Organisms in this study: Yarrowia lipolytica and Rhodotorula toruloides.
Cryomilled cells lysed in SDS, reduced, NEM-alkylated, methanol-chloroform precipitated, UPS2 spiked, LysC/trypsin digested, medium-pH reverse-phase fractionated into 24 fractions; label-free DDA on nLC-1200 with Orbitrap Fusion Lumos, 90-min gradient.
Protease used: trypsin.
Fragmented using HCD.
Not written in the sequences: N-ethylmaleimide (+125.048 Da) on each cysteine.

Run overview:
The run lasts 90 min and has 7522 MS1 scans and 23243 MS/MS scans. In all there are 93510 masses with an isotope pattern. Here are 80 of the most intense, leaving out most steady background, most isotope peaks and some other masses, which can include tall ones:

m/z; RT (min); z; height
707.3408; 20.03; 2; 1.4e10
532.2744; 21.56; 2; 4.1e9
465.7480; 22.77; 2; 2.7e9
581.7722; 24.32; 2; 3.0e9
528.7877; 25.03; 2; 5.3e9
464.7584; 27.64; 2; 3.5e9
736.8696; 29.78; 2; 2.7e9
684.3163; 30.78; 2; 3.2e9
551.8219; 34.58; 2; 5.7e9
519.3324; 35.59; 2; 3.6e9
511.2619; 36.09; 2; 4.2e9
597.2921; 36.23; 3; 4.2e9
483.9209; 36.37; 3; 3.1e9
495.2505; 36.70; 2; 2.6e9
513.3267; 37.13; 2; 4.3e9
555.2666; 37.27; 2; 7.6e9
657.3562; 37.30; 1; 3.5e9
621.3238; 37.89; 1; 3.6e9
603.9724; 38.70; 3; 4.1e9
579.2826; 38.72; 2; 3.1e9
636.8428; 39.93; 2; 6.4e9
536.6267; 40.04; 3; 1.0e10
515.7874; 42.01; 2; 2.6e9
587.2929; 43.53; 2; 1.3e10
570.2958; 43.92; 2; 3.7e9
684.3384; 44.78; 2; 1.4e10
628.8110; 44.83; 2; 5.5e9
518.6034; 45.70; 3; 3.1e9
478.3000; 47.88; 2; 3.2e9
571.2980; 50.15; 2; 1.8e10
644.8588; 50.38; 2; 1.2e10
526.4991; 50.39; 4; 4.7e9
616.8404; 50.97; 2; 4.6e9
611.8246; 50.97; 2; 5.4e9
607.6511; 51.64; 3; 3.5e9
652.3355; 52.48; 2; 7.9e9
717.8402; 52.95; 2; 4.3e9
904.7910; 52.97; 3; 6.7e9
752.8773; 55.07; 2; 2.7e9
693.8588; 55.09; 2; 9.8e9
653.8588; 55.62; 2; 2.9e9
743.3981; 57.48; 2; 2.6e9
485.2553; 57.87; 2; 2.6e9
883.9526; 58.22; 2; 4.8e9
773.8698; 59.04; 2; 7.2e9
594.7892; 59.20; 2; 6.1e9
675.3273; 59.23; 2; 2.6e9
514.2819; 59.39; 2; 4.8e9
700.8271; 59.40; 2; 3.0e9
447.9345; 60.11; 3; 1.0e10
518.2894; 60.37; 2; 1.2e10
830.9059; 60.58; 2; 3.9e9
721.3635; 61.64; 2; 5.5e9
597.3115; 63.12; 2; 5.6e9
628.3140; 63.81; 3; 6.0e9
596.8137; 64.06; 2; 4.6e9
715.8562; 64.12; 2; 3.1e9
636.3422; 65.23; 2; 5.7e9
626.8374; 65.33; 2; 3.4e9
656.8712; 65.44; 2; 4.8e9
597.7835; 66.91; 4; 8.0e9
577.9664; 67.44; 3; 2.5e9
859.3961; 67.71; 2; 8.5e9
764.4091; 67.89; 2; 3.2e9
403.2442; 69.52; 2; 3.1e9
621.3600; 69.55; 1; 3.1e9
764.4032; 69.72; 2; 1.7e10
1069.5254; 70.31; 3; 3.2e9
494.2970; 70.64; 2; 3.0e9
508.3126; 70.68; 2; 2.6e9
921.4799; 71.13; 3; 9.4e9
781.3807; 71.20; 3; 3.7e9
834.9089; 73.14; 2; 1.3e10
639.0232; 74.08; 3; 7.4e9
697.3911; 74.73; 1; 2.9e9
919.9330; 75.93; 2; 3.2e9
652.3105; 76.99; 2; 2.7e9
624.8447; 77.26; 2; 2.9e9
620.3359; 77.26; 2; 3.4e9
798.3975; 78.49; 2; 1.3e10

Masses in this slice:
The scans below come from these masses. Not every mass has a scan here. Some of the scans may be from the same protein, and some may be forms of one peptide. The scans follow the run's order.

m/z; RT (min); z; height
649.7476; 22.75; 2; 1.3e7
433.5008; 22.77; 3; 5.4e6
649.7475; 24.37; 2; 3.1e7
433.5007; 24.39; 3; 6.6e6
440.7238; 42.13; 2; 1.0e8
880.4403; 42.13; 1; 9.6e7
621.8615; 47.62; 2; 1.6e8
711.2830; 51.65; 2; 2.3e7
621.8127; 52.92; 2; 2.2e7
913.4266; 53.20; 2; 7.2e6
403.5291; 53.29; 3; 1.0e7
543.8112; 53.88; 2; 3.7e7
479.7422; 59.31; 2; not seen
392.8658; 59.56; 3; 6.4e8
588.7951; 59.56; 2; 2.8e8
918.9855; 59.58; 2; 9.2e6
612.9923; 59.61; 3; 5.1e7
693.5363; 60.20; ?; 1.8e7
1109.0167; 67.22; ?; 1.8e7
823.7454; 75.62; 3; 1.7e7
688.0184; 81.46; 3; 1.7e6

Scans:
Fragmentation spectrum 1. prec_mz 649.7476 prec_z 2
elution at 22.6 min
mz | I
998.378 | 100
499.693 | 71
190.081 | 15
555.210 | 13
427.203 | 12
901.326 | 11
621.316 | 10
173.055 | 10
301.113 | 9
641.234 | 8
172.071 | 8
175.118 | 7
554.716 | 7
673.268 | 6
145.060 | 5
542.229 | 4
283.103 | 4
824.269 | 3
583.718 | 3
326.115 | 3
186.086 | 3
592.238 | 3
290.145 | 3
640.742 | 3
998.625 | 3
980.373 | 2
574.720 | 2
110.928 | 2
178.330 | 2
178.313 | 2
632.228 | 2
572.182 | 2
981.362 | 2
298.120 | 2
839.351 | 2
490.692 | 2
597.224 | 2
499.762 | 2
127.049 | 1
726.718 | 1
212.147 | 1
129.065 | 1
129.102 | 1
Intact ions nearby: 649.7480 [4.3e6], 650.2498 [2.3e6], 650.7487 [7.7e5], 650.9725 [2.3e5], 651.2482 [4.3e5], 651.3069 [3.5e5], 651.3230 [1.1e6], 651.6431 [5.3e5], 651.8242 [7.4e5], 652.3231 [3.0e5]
Possible peptides:
* DGQPCMDHDR (confident, 99%)
Fragment annotation: 145.060 a2, 173.055 b2, 175.118 y1, 186.086 internal-GQ, 283.103 b3-18, 290.145 y2, 298.120 internal-PC-28, 301.113 b3, 326.115 internal-PC, 427.203 y3, 490.692 y7-18^2, 499.693 y7^2, 542.229 y4, 554.716 y8-18^2, 555.210 y8-17^2, 572.182 internal-PCMD, 583.718 y9-17^2, 592.238 y9^2, 640.742 p-18^2, 641.234 p-17^2, 673.268 y5, 824.269 internal-PCMDHD, 901.326 y6, 980.373 y7-18, 998.378 y7

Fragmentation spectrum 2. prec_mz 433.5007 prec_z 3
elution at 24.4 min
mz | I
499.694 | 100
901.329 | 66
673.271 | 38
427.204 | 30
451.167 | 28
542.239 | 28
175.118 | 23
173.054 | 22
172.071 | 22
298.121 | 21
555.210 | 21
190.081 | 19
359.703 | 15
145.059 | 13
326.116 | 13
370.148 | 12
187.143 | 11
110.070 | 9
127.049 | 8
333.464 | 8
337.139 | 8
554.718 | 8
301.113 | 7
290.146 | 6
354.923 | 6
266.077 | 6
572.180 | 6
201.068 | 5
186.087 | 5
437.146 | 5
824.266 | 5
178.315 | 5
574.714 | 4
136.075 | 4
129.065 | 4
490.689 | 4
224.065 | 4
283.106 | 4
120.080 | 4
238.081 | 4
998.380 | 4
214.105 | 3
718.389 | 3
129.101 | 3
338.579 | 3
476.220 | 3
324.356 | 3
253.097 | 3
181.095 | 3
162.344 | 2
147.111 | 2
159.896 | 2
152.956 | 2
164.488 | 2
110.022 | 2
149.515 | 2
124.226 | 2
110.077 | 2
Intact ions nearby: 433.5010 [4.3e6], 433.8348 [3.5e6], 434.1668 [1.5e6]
The same neutral mass as scan 1, at another charge, but 2 min later. Shared peaks include scan 1's y1, y2, y3, y4, y5, y6, y7 and y7^2.
Possible peptides:
* DGQPCMDHDR (confident, 99%)
Fragment annotation: 110.070 H immonium, 145.059 a2, 173.054 b2, 175.118 y1, 186.087 internal-GQ, 214.105 y3^2, 283.106 b3-18, 290.146 y2, 298.121 internal-PC-28, 301.113 b3, 326.116 internal-PC, 333.464 y7^3, 337.139 y5^2, 427.204 y3, 451.167 y6^2, 490.689 y7-18^2, 499.694 y7^2, 542.239 y4, 554.718 y8-18^2, 555.210 y8-17^2, 572.180 internal-PCMD, 673.271 y5, 824.266 internal-PCMDHD, 901.329 y6, 998.380 y7

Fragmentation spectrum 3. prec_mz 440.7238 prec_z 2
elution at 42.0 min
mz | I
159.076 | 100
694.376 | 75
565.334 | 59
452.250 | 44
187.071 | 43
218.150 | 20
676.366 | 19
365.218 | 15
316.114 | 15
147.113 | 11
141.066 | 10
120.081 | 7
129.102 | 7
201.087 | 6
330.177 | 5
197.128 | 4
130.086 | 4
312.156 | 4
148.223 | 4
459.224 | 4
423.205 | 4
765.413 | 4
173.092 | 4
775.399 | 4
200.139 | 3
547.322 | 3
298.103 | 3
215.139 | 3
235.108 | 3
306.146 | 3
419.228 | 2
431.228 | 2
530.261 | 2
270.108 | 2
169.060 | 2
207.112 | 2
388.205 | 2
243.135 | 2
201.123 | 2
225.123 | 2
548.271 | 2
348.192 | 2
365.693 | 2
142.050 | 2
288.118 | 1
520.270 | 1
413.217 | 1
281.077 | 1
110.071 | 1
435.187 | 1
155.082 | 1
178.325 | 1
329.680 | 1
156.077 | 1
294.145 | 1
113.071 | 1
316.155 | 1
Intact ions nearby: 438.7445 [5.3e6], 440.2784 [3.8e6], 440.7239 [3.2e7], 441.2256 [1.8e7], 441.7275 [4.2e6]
Possible peptides:
* DAELSFAK (confident, 99%)
Fragment annotation: 120.081 F immonium, 129.102 y1-18, 130.086 y1-17, 147.113 y1, 159.076 a2, 169.060 b2-18, 173.092 internal-AE-28, 187.071 b2, 200.139 y2-18, 201.087 internal-AE, 201.123 y2-17, 207.112 internal-SF-28, 215.139 internal-EL-28, 218.150 y2, 225.123 internal-EL-18, 235.108 internal-SF, 243.135 internal-EL, 288.118 a3, 298.103 b3-18, 306.146 internal-SFA, 316.114 b3, 348.192 y3-17, 365.218 y3, 419.228 internal-LSFA, 452.250 y4, 547.322 y5-18, 565.334 y5, 676.366 y6-18, 694.376 y6, 765.413 y7

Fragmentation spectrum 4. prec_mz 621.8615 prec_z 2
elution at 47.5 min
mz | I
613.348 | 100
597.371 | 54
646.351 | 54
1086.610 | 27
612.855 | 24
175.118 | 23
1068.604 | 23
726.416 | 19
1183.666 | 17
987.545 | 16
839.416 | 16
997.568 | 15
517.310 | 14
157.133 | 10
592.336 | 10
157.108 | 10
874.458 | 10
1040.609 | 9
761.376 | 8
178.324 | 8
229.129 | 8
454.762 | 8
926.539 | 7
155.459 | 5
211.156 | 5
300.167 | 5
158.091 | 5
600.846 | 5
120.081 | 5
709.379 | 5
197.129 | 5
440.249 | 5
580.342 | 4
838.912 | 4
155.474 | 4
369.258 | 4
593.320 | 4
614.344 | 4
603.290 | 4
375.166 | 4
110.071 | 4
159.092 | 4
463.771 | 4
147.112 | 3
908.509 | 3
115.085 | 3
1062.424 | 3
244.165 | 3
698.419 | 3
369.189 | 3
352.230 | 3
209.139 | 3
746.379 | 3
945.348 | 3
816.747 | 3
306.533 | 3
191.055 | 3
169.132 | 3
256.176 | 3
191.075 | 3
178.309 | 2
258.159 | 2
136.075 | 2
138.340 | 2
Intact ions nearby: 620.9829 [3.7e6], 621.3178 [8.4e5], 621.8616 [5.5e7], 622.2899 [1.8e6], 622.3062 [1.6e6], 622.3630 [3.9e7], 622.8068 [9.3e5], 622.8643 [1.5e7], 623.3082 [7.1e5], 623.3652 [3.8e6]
Possible peptides:
* RVILDEISAAR (confident, 99%)
Fragment annotation: 157.108 y1-18, 158.091 y1-17, 175.118 y1, 229.129 y2-17, 256.176 b2, 300.167 y3-17, 352.230 b3-17, 369.258 b3, 454.762 b8-18^2, 463.771 b8^2, 517.310 y5, 580.342 b5-17, 597.371 b5, 612.855 p-18^2, 613.348 p-17^2, 646.351 y6, 698.419 a6, 709.379 b6-17, 726.416 b6, 761.376 y7, 874.458 y8, 908.509 b8-18, 926.539 b8, 987.545 y9, 997.568 b9, 1040.609 a10, 1068.604 b10, 1086.610 y10

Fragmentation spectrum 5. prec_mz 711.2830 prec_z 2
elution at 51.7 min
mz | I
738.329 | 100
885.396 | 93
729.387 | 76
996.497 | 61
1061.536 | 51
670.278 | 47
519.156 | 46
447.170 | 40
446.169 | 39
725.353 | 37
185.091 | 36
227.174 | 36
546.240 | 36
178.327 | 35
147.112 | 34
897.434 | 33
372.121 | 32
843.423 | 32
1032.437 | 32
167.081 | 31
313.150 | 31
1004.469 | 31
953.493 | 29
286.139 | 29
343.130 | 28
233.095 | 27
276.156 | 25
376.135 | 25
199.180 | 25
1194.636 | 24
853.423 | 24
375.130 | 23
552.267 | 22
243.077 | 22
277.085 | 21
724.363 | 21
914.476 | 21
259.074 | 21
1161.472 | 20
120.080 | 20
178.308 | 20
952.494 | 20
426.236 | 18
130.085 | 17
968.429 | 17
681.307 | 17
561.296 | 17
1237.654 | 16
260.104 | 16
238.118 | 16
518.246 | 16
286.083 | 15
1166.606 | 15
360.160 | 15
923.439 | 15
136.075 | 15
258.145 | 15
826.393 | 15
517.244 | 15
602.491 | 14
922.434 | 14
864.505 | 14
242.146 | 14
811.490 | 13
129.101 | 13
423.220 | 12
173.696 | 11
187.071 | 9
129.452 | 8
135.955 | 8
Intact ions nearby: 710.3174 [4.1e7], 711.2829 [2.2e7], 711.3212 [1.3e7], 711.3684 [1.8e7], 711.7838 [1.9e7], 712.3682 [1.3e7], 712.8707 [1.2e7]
Possible peptides:
* EMEM[+15.9949]FGEEFEK (confident, 99%)
Fragment annotation: 120.080 F immonium, 129.101 y1-18, 130.085 y1-17, 147.112 y1, 233.095 a2, 243.077 b2-18, 258.145 y2-18, 276.156 y2, 372.121 b3-18, 423.220 y3, 519.156 b4-18, 552.267 y4, 681.307 y5, 738.329 y6, 885.396 y7, 968.429 y8-64, 1032.437 y8, 1161.472 y9

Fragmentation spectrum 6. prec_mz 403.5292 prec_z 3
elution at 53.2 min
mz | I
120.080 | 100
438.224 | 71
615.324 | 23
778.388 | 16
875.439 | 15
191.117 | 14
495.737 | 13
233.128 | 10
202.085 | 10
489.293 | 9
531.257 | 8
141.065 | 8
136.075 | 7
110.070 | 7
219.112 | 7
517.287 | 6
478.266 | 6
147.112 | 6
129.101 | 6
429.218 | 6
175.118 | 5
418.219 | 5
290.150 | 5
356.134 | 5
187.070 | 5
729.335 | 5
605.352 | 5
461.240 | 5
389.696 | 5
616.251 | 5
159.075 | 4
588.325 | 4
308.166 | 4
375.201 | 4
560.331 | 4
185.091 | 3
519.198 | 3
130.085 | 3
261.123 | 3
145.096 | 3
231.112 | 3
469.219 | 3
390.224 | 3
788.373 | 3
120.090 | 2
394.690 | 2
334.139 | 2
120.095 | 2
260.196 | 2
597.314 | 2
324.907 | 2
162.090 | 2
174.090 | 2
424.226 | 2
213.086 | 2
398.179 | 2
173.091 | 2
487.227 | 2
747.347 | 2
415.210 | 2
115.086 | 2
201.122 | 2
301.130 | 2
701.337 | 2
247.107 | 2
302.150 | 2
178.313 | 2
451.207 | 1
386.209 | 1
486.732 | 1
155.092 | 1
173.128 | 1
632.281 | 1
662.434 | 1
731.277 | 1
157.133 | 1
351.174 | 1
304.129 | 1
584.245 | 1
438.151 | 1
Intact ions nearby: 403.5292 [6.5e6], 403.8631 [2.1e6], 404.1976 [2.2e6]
Possible peptides:
* FADPYHW[+31.9898]LK (probable, 90%)
Fragment annotation: 110.070 H immonium, 120.080 F immonium, 129.101 y1-18, 130.085 y1-17, 136.075 Y immonium, 147.112 y1, 159.075 internal-AD-28, 185.091 internal-DP-28, 187.070 internal-AD, 191.117 a2, 213.086 internal-DP, 219.112 b2, 233.128 internal-PY-28, 260.196 y2, 261.123 internal-PY, 301.130 internal-YH, 308.166 y4^2, 334.139 b3, 356.134 internal-HW[+31.9898], 389.696 y5^2, 398.179 internal-PYH, 438.224 y6^2, 461.240 y3-17, 469.219 internal-HW[+31.9898]L, 478.266 y3, 486.732 y7-18^2, 487.227 y7-17^2, 495.737 y7^2, 519.198 internal-YHW[+31.9898], 531.257 y8^2, 597.314 y4-18, 615.324 y4, 616.251 internal-PYHW[+31.9898], 632.281 internal-YHW[+31.9898]L, 729.335 internal-PYHW[+31.9898]L, 778.388 y5, 875.439 y6

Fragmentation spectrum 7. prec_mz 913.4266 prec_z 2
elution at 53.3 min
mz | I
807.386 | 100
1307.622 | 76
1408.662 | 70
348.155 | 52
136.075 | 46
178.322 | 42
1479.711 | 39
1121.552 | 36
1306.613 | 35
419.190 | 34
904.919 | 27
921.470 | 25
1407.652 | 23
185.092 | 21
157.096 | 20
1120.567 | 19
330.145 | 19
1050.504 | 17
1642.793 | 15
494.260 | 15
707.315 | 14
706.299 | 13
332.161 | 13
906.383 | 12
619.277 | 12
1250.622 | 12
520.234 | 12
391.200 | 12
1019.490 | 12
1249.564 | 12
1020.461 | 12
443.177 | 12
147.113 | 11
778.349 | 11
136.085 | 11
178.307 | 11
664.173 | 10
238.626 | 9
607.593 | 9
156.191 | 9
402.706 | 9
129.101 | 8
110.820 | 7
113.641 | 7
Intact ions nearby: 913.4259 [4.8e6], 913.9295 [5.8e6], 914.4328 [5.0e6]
Possible peptides:
* SPYATGEAEIPSEEFAK (confident, 99%)
Fragment annotation: 129.101 y1-18, 136.075 Y immonium, 147.113 y1, 157.096 a2, 185.092 b2, 330.145 b3-18, 332.161 internal-PYA, 348.155 b3, 391.200 a4, 419.190 b4, 443.177 internal-PSEE, 494.260 y4, 520.234 b5, 706.299 b7, 807.386 y7, 904.919 p-17^2, 906.383 b9, 1306.613 y12, 1407.652 y13

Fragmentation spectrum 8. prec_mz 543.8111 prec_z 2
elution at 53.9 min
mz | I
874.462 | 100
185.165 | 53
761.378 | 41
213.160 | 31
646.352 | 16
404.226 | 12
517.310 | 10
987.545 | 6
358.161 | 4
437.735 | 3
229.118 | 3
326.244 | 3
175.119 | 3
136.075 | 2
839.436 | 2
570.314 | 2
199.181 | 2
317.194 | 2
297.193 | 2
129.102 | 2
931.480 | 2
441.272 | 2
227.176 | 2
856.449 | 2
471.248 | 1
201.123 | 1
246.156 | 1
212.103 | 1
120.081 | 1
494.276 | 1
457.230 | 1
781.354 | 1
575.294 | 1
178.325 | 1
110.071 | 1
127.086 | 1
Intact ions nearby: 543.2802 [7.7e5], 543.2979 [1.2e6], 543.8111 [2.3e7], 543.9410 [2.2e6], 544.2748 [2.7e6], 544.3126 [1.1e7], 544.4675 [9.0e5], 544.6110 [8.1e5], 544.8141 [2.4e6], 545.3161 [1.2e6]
Against scan 4, the neutral mass is about 156.10 Da lighter. Shared peaks include scan 4's y1, y5, y6, y7, y8 and y9. Moved by the same mass: that scan's b3 to 213.160 (b2 here), b5 to 441.272 (b4 here), b6 to 570.314 (b5 here).
Possible peptides:
* VILDEISAAR (confident, 99%)
Fragment annotation: 175.119 y1, 185.165 a2, 199.181 internal-IL-28, 201.123 internal-IS, 213.160 b2, 227.176 internal-IL, 229.118 internal-LD, 246.156 y2, 317.194 y3, 326.244 b3, 358.161 internal-LDE, 404.226 y4, 437.735 y8^2, 441.272 b4, 471.248 internal-ILDE, 494.276 y9^2, 517.310 y5, 570.314 b5, 646.352 y6, 761.378 y7, 856.449 y8-18, 874.462 y8, 987.545 y9

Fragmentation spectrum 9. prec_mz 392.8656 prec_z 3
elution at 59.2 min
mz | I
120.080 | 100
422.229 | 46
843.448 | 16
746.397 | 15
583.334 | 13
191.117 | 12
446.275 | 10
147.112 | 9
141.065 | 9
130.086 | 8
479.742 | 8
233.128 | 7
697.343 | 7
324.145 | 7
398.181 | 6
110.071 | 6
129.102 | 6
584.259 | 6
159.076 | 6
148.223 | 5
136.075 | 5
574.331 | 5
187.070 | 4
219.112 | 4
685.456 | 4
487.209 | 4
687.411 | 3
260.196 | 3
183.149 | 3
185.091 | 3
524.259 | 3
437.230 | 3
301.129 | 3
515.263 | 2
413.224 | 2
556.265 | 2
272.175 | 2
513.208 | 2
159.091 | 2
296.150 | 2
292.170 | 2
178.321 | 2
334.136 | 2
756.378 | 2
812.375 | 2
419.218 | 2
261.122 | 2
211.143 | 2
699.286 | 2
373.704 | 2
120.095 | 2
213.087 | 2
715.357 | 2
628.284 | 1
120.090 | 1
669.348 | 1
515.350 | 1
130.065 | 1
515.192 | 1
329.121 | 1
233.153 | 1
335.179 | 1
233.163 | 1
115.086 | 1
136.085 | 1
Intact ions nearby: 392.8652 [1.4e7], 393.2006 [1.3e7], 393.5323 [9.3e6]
Compared with scan 6, this peptide measures about 31.99 Da lighter. Shared peaks include scan 6's b2, b3, y1 and y2. Moved by the same mass, divided by the ion's charge: scan 6's y3 to 446.275, y4 to 583.334, y4^2 to 292.170, y5 to 746.397, y5^2 to 373.704.
Possible peptides:
* FADPYHWLK (confident, 99%)
Fragment annotation: 110.071 H immonium, 120.080 F immonium, 129.102 y1-18, 130.086 y1-17, 136.075 Y immonium, 147.112 y1, 159.076 internal-AD-28, 159.091 W immonium, 185.091 internal-DP-28, 187.070 internal-AD, 191.117 a2, 213.087 internal-DP, 219.112 b2, 233.128 internal-PY-28, 260.196 y2, 261.122 internal-PY, 292.170 y4^2, 296.150 internal-HW-28, 301.129 internal-YH, 324.145 internal-HW, 334.136 b3, 373.704 y5^2, 398.181 internal-PYH, 422.229 y6^2, 437.230 internal-HWL, 446.275 y3, 479.742 y7^2, 487.209 internal-YHW, 513.208 internal-DPYH, 515.263 y8^2, 583.334 y4, 584.259 internal-PYHW, 697.343 internal-PYHWL, 746.397 y5, 843.448 y6

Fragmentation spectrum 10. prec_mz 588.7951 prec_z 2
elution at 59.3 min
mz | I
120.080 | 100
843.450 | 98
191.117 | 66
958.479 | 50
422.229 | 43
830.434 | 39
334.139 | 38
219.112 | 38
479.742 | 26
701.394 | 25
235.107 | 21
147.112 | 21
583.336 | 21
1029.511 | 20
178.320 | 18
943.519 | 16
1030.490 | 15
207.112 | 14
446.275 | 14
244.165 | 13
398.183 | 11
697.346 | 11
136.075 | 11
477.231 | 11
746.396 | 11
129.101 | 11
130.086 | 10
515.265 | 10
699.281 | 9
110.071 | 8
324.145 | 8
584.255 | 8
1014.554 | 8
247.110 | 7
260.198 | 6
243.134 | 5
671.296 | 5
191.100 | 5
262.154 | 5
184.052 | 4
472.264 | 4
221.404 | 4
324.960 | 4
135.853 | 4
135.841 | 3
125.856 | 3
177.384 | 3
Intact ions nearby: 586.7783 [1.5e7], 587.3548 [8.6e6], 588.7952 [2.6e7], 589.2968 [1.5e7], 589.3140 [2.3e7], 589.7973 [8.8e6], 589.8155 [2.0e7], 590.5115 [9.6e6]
The same neutral mass as scan 9, in a different charge state and at about the same time. Shared peaks include scan 9's y2, y3, y4, y5, y6, y6^2, y7^2 and y8^2.
Possible peptides:
* FADPYHWLK (confident, 99%)
Fragment annotation: 110.071 H immonium, 120.080 F immonium, 129.101 y1-18, 130.086 y1-17, 136.075 Y immonium, 147.112 y1, 191.117 a2, 219.112 b2, 260.198 y2, 324.145 internal-HW, 334.139 b3, 398.183 internal-PYH, 422.229 y6^2, 446.275 y3, 479.742 y7^2, 515.265 y8^2, 583.336 y4, 697.346 internal-PYHWL, 746.396 y5, 843.450 y6, 958.479 y7, 1029.511 y8, 1030.490 b8
Likely co-fragmented peptide: YAIEILNEGR, charge 2, m/z 589.31; its peaks: 235.107 b2, 477.231 b4, 701.394 y6, 830.434 y7, 943.519 y8, 1014.554 y9

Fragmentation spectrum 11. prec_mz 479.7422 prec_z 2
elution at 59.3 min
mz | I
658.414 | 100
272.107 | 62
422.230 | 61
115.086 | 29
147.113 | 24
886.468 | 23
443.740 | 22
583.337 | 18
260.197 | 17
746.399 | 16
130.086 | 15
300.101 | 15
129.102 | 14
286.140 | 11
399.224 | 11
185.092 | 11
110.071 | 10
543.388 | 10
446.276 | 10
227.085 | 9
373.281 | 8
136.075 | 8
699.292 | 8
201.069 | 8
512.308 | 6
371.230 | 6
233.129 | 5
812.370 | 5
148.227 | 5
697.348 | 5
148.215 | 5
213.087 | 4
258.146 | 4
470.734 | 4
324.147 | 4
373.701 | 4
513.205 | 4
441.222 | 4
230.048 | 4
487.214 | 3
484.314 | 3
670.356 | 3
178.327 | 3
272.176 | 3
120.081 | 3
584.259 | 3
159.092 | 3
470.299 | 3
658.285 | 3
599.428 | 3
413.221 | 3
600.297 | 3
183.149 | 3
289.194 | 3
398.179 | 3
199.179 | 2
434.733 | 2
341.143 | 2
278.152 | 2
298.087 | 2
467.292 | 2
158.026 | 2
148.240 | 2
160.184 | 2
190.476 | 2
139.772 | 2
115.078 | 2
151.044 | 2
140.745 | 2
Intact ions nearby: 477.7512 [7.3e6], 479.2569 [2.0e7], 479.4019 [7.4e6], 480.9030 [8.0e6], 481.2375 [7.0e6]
Relative to scan 9, the neutral mass is about 218.11 Da lighter. Shared peaks include that scan's y1, y2, y3, y4, y5, y5^2 and y6^2.
Possible peptides:
* DPYHWLK (confident, 99%)
Fragment annotation: 110.071 H immonium, 129.102 y1-18, 130.086 y1-17, 136.075 Y immonium, 147.113 y1, 159.092 W immonium, 185.092 a2, 213.087 b2, 260.197 y2, 341.143 b5-18^2, 373.701 y5^2, 422.230 y6^2, 446.276 y3, 470.734 p-18^2, 513.205 b4, 583.337 y4, 584.259 internal-PYHW, 600.297 internal-YHWL, 697.348 internal-PYHWL, 699.292 b5, 746.399 y5, 812.370 b6

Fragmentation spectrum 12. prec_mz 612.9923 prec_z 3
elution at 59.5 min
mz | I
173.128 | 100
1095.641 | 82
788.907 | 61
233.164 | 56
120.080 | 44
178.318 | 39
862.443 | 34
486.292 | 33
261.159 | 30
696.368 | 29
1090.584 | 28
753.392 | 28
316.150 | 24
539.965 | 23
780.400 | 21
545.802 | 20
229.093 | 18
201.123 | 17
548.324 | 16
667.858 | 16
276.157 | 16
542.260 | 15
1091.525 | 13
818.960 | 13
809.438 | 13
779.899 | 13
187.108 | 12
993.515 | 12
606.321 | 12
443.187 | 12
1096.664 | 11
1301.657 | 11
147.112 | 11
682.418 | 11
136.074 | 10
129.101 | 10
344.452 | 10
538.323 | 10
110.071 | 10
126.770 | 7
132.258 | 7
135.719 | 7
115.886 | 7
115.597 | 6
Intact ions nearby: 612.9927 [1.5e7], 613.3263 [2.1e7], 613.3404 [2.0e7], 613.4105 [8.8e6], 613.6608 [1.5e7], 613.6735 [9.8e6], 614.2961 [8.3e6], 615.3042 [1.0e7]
Possible peptides:
* IFANGPFPSHSPVPIEK (confident, 99%)
Fragment annotation: 110.071 H immonium, 120.080 F immonium, 129.101 y1-18, 147.112 y1, 233.164 a2, 261.159 b2, 276.157 y2, 486.292 y4, 545.802 y10^2, 667.858 y12^2, 682.418 y6, 696.368 y13^2, 753.392 y14^2, 779.899 y15-18^2, 780.400 y15-17^2, 788.907 y15^2, 862.443 y16^2, 1090.584 y10

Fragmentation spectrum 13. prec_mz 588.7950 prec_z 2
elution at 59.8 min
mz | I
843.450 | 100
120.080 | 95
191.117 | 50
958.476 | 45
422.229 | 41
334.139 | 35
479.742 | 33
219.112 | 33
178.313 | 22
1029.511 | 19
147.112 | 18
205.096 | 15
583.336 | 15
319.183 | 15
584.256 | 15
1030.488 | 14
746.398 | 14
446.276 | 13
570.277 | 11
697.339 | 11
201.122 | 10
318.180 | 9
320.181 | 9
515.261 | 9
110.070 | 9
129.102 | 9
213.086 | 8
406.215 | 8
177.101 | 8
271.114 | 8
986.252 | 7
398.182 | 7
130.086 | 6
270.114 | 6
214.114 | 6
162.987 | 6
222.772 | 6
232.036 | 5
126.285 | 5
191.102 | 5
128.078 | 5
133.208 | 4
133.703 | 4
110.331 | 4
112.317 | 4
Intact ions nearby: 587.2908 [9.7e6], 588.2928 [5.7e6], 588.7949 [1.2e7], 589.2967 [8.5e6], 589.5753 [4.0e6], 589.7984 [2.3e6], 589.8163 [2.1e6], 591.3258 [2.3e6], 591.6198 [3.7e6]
The same precursor as scan 10. Shared peaks include that scan's y4, y5, y6, y6^2, y7, y7^2, y8 and y8^2.
Possible peptides:
* FADPYHWLK (confident, 99%)
Fragment annotation: 110.070 H immonium, 120.080 F immonium, 129.102 y1-18, 130.086 y1-17, 147.112 y1, 191.117 a2, 213.086 internal-DP, 219.112 b2, 334.139 b3, 398.182 internal-PYH, 422.229 y6^2, 446.276 y3, 479.742 y7^2, 515.261 y8^2, 583.336 y4, 746.398 y5, 843.450 y6, 958.476 y7, 1029.511 y8, 1030.488 b8

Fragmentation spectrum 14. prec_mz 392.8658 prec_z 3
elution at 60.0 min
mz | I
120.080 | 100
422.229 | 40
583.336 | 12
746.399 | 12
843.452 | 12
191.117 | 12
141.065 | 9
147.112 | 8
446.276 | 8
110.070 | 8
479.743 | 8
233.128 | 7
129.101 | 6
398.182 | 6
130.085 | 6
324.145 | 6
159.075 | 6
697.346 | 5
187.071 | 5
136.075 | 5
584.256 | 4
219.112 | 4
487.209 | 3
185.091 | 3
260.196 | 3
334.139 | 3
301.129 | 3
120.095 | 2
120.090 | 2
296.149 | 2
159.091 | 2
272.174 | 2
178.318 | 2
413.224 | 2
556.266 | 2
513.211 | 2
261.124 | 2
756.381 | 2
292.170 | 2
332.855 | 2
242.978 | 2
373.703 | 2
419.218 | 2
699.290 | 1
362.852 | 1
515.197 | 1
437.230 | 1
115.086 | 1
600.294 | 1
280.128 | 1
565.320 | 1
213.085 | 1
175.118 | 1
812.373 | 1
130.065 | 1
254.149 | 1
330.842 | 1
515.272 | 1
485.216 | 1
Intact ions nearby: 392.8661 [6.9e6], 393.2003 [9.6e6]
Same neutral mass as scan 10, at another charge. The peaks in common include scan 10's y1, y2, y3, y4, y5, y6, y6^2 and y7^2.
Possible peptides:
* FADPYHWLK (confident, 99%)
Fragment annotation: 110.070 H immonium, 120.080 F immonium, 129.101 y1-18, 130.085 y1-17, 136.075 Y immonium, 147.112 y1, 159.075 internal-AD-28, 159.091 W immonium, 185.091 internal-DP-28, 187.071 internal-AD, 191.117 a2, 213.085 internal-DP, 219.112 b2, 233.128 internal-PY-28, 260.196 y2, 261.124 internal-PY, 292.170 y4^2, 296.149 internal-HW-28, 301.129 internal-YH, 324.145 internal-HW, 334.139 b3, 373.703 y5^2, 398.182 internal-PYH, 422.229 y6^2, 437.230 internal-HWL, 446.276 y3, 479.743 y7^2, 487.209 internal-YHW, 513.211 internal-DPYH, 565.320 y4-18, 583.336 y4, 600.294 internal-YHWL, 697.346 internal-PYHWL, 746.399 y5, 843.452 y6

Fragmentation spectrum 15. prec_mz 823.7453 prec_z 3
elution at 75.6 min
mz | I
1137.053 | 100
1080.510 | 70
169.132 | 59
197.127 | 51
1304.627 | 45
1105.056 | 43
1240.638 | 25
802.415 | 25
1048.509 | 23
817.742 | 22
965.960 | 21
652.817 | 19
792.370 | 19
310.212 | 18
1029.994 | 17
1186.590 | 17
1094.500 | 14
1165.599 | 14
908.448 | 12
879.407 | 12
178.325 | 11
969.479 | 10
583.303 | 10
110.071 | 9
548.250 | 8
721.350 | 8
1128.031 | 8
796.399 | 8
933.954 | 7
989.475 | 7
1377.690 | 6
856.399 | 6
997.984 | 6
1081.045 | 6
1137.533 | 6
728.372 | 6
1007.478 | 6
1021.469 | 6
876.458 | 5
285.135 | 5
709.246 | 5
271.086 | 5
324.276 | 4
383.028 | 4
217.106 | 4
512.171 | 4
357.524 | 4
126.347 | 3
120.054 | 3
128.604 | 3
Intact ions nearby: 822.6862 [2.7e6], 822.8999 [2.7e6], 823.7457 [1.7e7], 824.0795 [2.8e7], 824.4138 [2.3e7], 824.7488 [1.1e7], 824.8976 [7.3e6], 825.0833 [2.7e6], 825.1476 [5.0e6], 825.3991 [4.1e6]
Possible peptides:
* PVLTQDNLFHPLSQSPFPEM[+15.9949]R (probable, 95%)
Fragment annotation: 110.071 H immonium, 169.132 a2, 197.127 b2, 285.135 internal-FH, 310.212 b3, 548.250 y4, 583.303 b10^2, 652.817 y11^2, 721.350 y12^2, 728.372 y6-64, 792.370 y6, 802.415 p-64^3, 817.742 p-18^3, 879.407 y7, 908.448 y15^2, 933.954 y16-64^2, 965.960 y16^2, 997.984 y17-64^2, 1021.469 y17-17^2, 1029.994 y17^2, 1048.509 y18-64^2, 1080.510 y18^2, 1094.500 y9, 1105.056 y19-64^2, 1137.053 y19^2, 1165.599 b10, 1186.590 y20^2, 1240.638 y11-64, 1304.627 y11, 1377.690 y12-64

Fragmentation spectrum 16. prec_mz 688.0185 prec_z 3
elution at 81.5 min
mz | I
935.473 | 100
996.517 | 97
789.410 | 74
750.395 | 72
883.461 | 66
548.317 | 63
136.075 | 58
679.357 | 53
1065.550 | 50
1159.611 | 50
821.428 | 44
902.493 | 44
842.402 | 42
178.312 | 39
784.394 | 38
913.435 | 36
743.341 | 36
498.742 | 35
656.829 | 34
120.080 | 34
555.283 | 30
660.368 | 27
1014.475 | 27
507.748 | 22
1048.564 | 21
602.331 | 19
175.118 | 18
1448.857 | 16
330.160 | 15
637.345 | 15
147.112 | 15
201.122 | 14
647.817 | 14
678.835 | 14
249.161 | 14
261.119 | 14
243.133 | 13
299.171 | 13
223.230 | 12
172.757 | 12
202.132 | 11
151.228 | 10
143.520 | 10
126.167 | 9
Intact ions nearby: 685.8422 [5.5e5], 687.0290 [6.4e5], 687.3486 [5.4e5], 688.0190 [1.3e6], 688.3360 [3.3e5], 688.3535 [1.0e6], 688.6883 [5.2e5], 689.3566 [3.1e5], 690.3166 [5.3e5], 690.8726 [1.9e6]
Possible peptides:
* HITFDEVATLNAAMPYIR (confident, 99%)
Fragment annotation: 120.080 F immonium, 136.075 Y immonium, 175.118 y1, 299.171 internal-LNA, 498.742 b9-18^2, 507.748 b9^2, 548.317 y4, 555.283 b10-18^2, 647.817 b12-18^2, 656.829 b12^2, 660.368 y12^2, 679.357 y5, 743.341 b6, 750.395 y6, 821.428 y7, 842.402 b7, 913.435 b8, 935.473 y8, 1014.475 b9, 1048.564 y9

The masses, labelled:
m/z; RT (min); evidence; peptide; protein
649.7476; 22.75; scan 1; DGQPCMDHDR; leucine--tRNA ligase (A0A0K3CMW6)
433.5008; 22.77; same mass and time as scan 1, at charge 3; DGQPCMDHDR; leucine--tRNA ligase (A0A0K3CMW6)
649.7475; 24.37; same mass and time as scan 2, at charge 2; DGQPCMDHDR; leucine--tRNA ligase (A0A0K3CMW6)
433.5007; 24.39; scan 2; DGQPCMDHDR; leucine--tRNA ligase (A0A0K3CMW6)
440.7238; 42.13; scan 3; DAELSFAK; leucine--tRNA ligase (A0A0K3CMW6)
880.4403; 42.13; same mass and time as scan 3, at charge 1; DAELSFAK; leucine--tRNA ligase (A0A0K3CMW6)
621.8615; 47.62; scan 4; RVILDEISAAR; Uncharacterized protein (A0A0K3CH52)
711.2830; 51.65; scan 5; EMEM[+15.9949]FGEEFEK; leucine--tRNA ligase (A0A0K3CMW6)
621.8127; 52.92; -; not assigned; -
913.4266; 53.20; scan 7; SPYATGEAEIPSEEFAK; leucine--tRNA ligase (A0A0K3CMW6)
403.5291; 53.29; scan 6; FADPYHW[+31.9898]LK; leucine--tRNA ligase (A0A0K3CMW6)
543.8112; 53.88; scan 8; VILDEISAAR; Uncharacterized protein (A0A0K3CH52)
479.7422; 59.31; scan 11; DPYHWLK; leucine--tRNA ligase (A0A0K3CMW6)
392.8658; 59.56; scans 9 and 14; FADPYHWLK; leucine--tRNA ligase (A0A0K3CMW6)
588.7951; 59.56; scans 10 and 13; FADPYHWLK; leucine--tRNA ligase (A0A0K3CMW6)
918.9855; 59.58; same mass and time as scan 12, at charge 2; IFANGPFPSHSPVPIEK; leucine--tRNA ligase (A0A0K3CMW6)
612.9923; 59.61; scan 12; IFANGPFPSHSPVPIEK; leucine--tRNA ligase (A0A0K3CMW6)
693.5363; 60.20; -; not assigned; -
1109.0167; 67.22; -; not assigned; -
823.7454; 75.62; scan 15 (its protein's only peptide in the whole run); PVLTQDNLFHPLSQSPFPEM[+15.9949]R; BY PROTMAP: gi|472587604|gb|EMS25100.1| mRNA processing-related protein [Rhodosporidium toruloides NP11] gi|647398653|emb|CDR42756.1| RHTO0S07e03796g1_1 [Rhodosporidium toruloides] (A0A0K3CDQ3) (rests on one peptide)
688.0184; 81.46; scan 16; HITFDEVATLNAAMPYIR; leucine--tRNA ligase (A0A0K3CMW6)

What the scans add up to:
- Scans 1, 2, 3, 5, 6, 7, 9, 10, 11, 12, 13, 14 and 16: 8 peptides of leucine--tRNA ligase (FGENESH: predicted gene_12.68, A0A0K3CMW6). These scans cover residues 50-66, 139-149, 216-224, 286-295, 685-701, 961-968 and 1058-1075 of its 1120 residues.
- Scans 4 and 8: 2 peptides of Uncharacterized protein (FGENESH: predicted gene_4.153, A0A0K3CH52). These scans cover residues 158-168 of its 236 residues.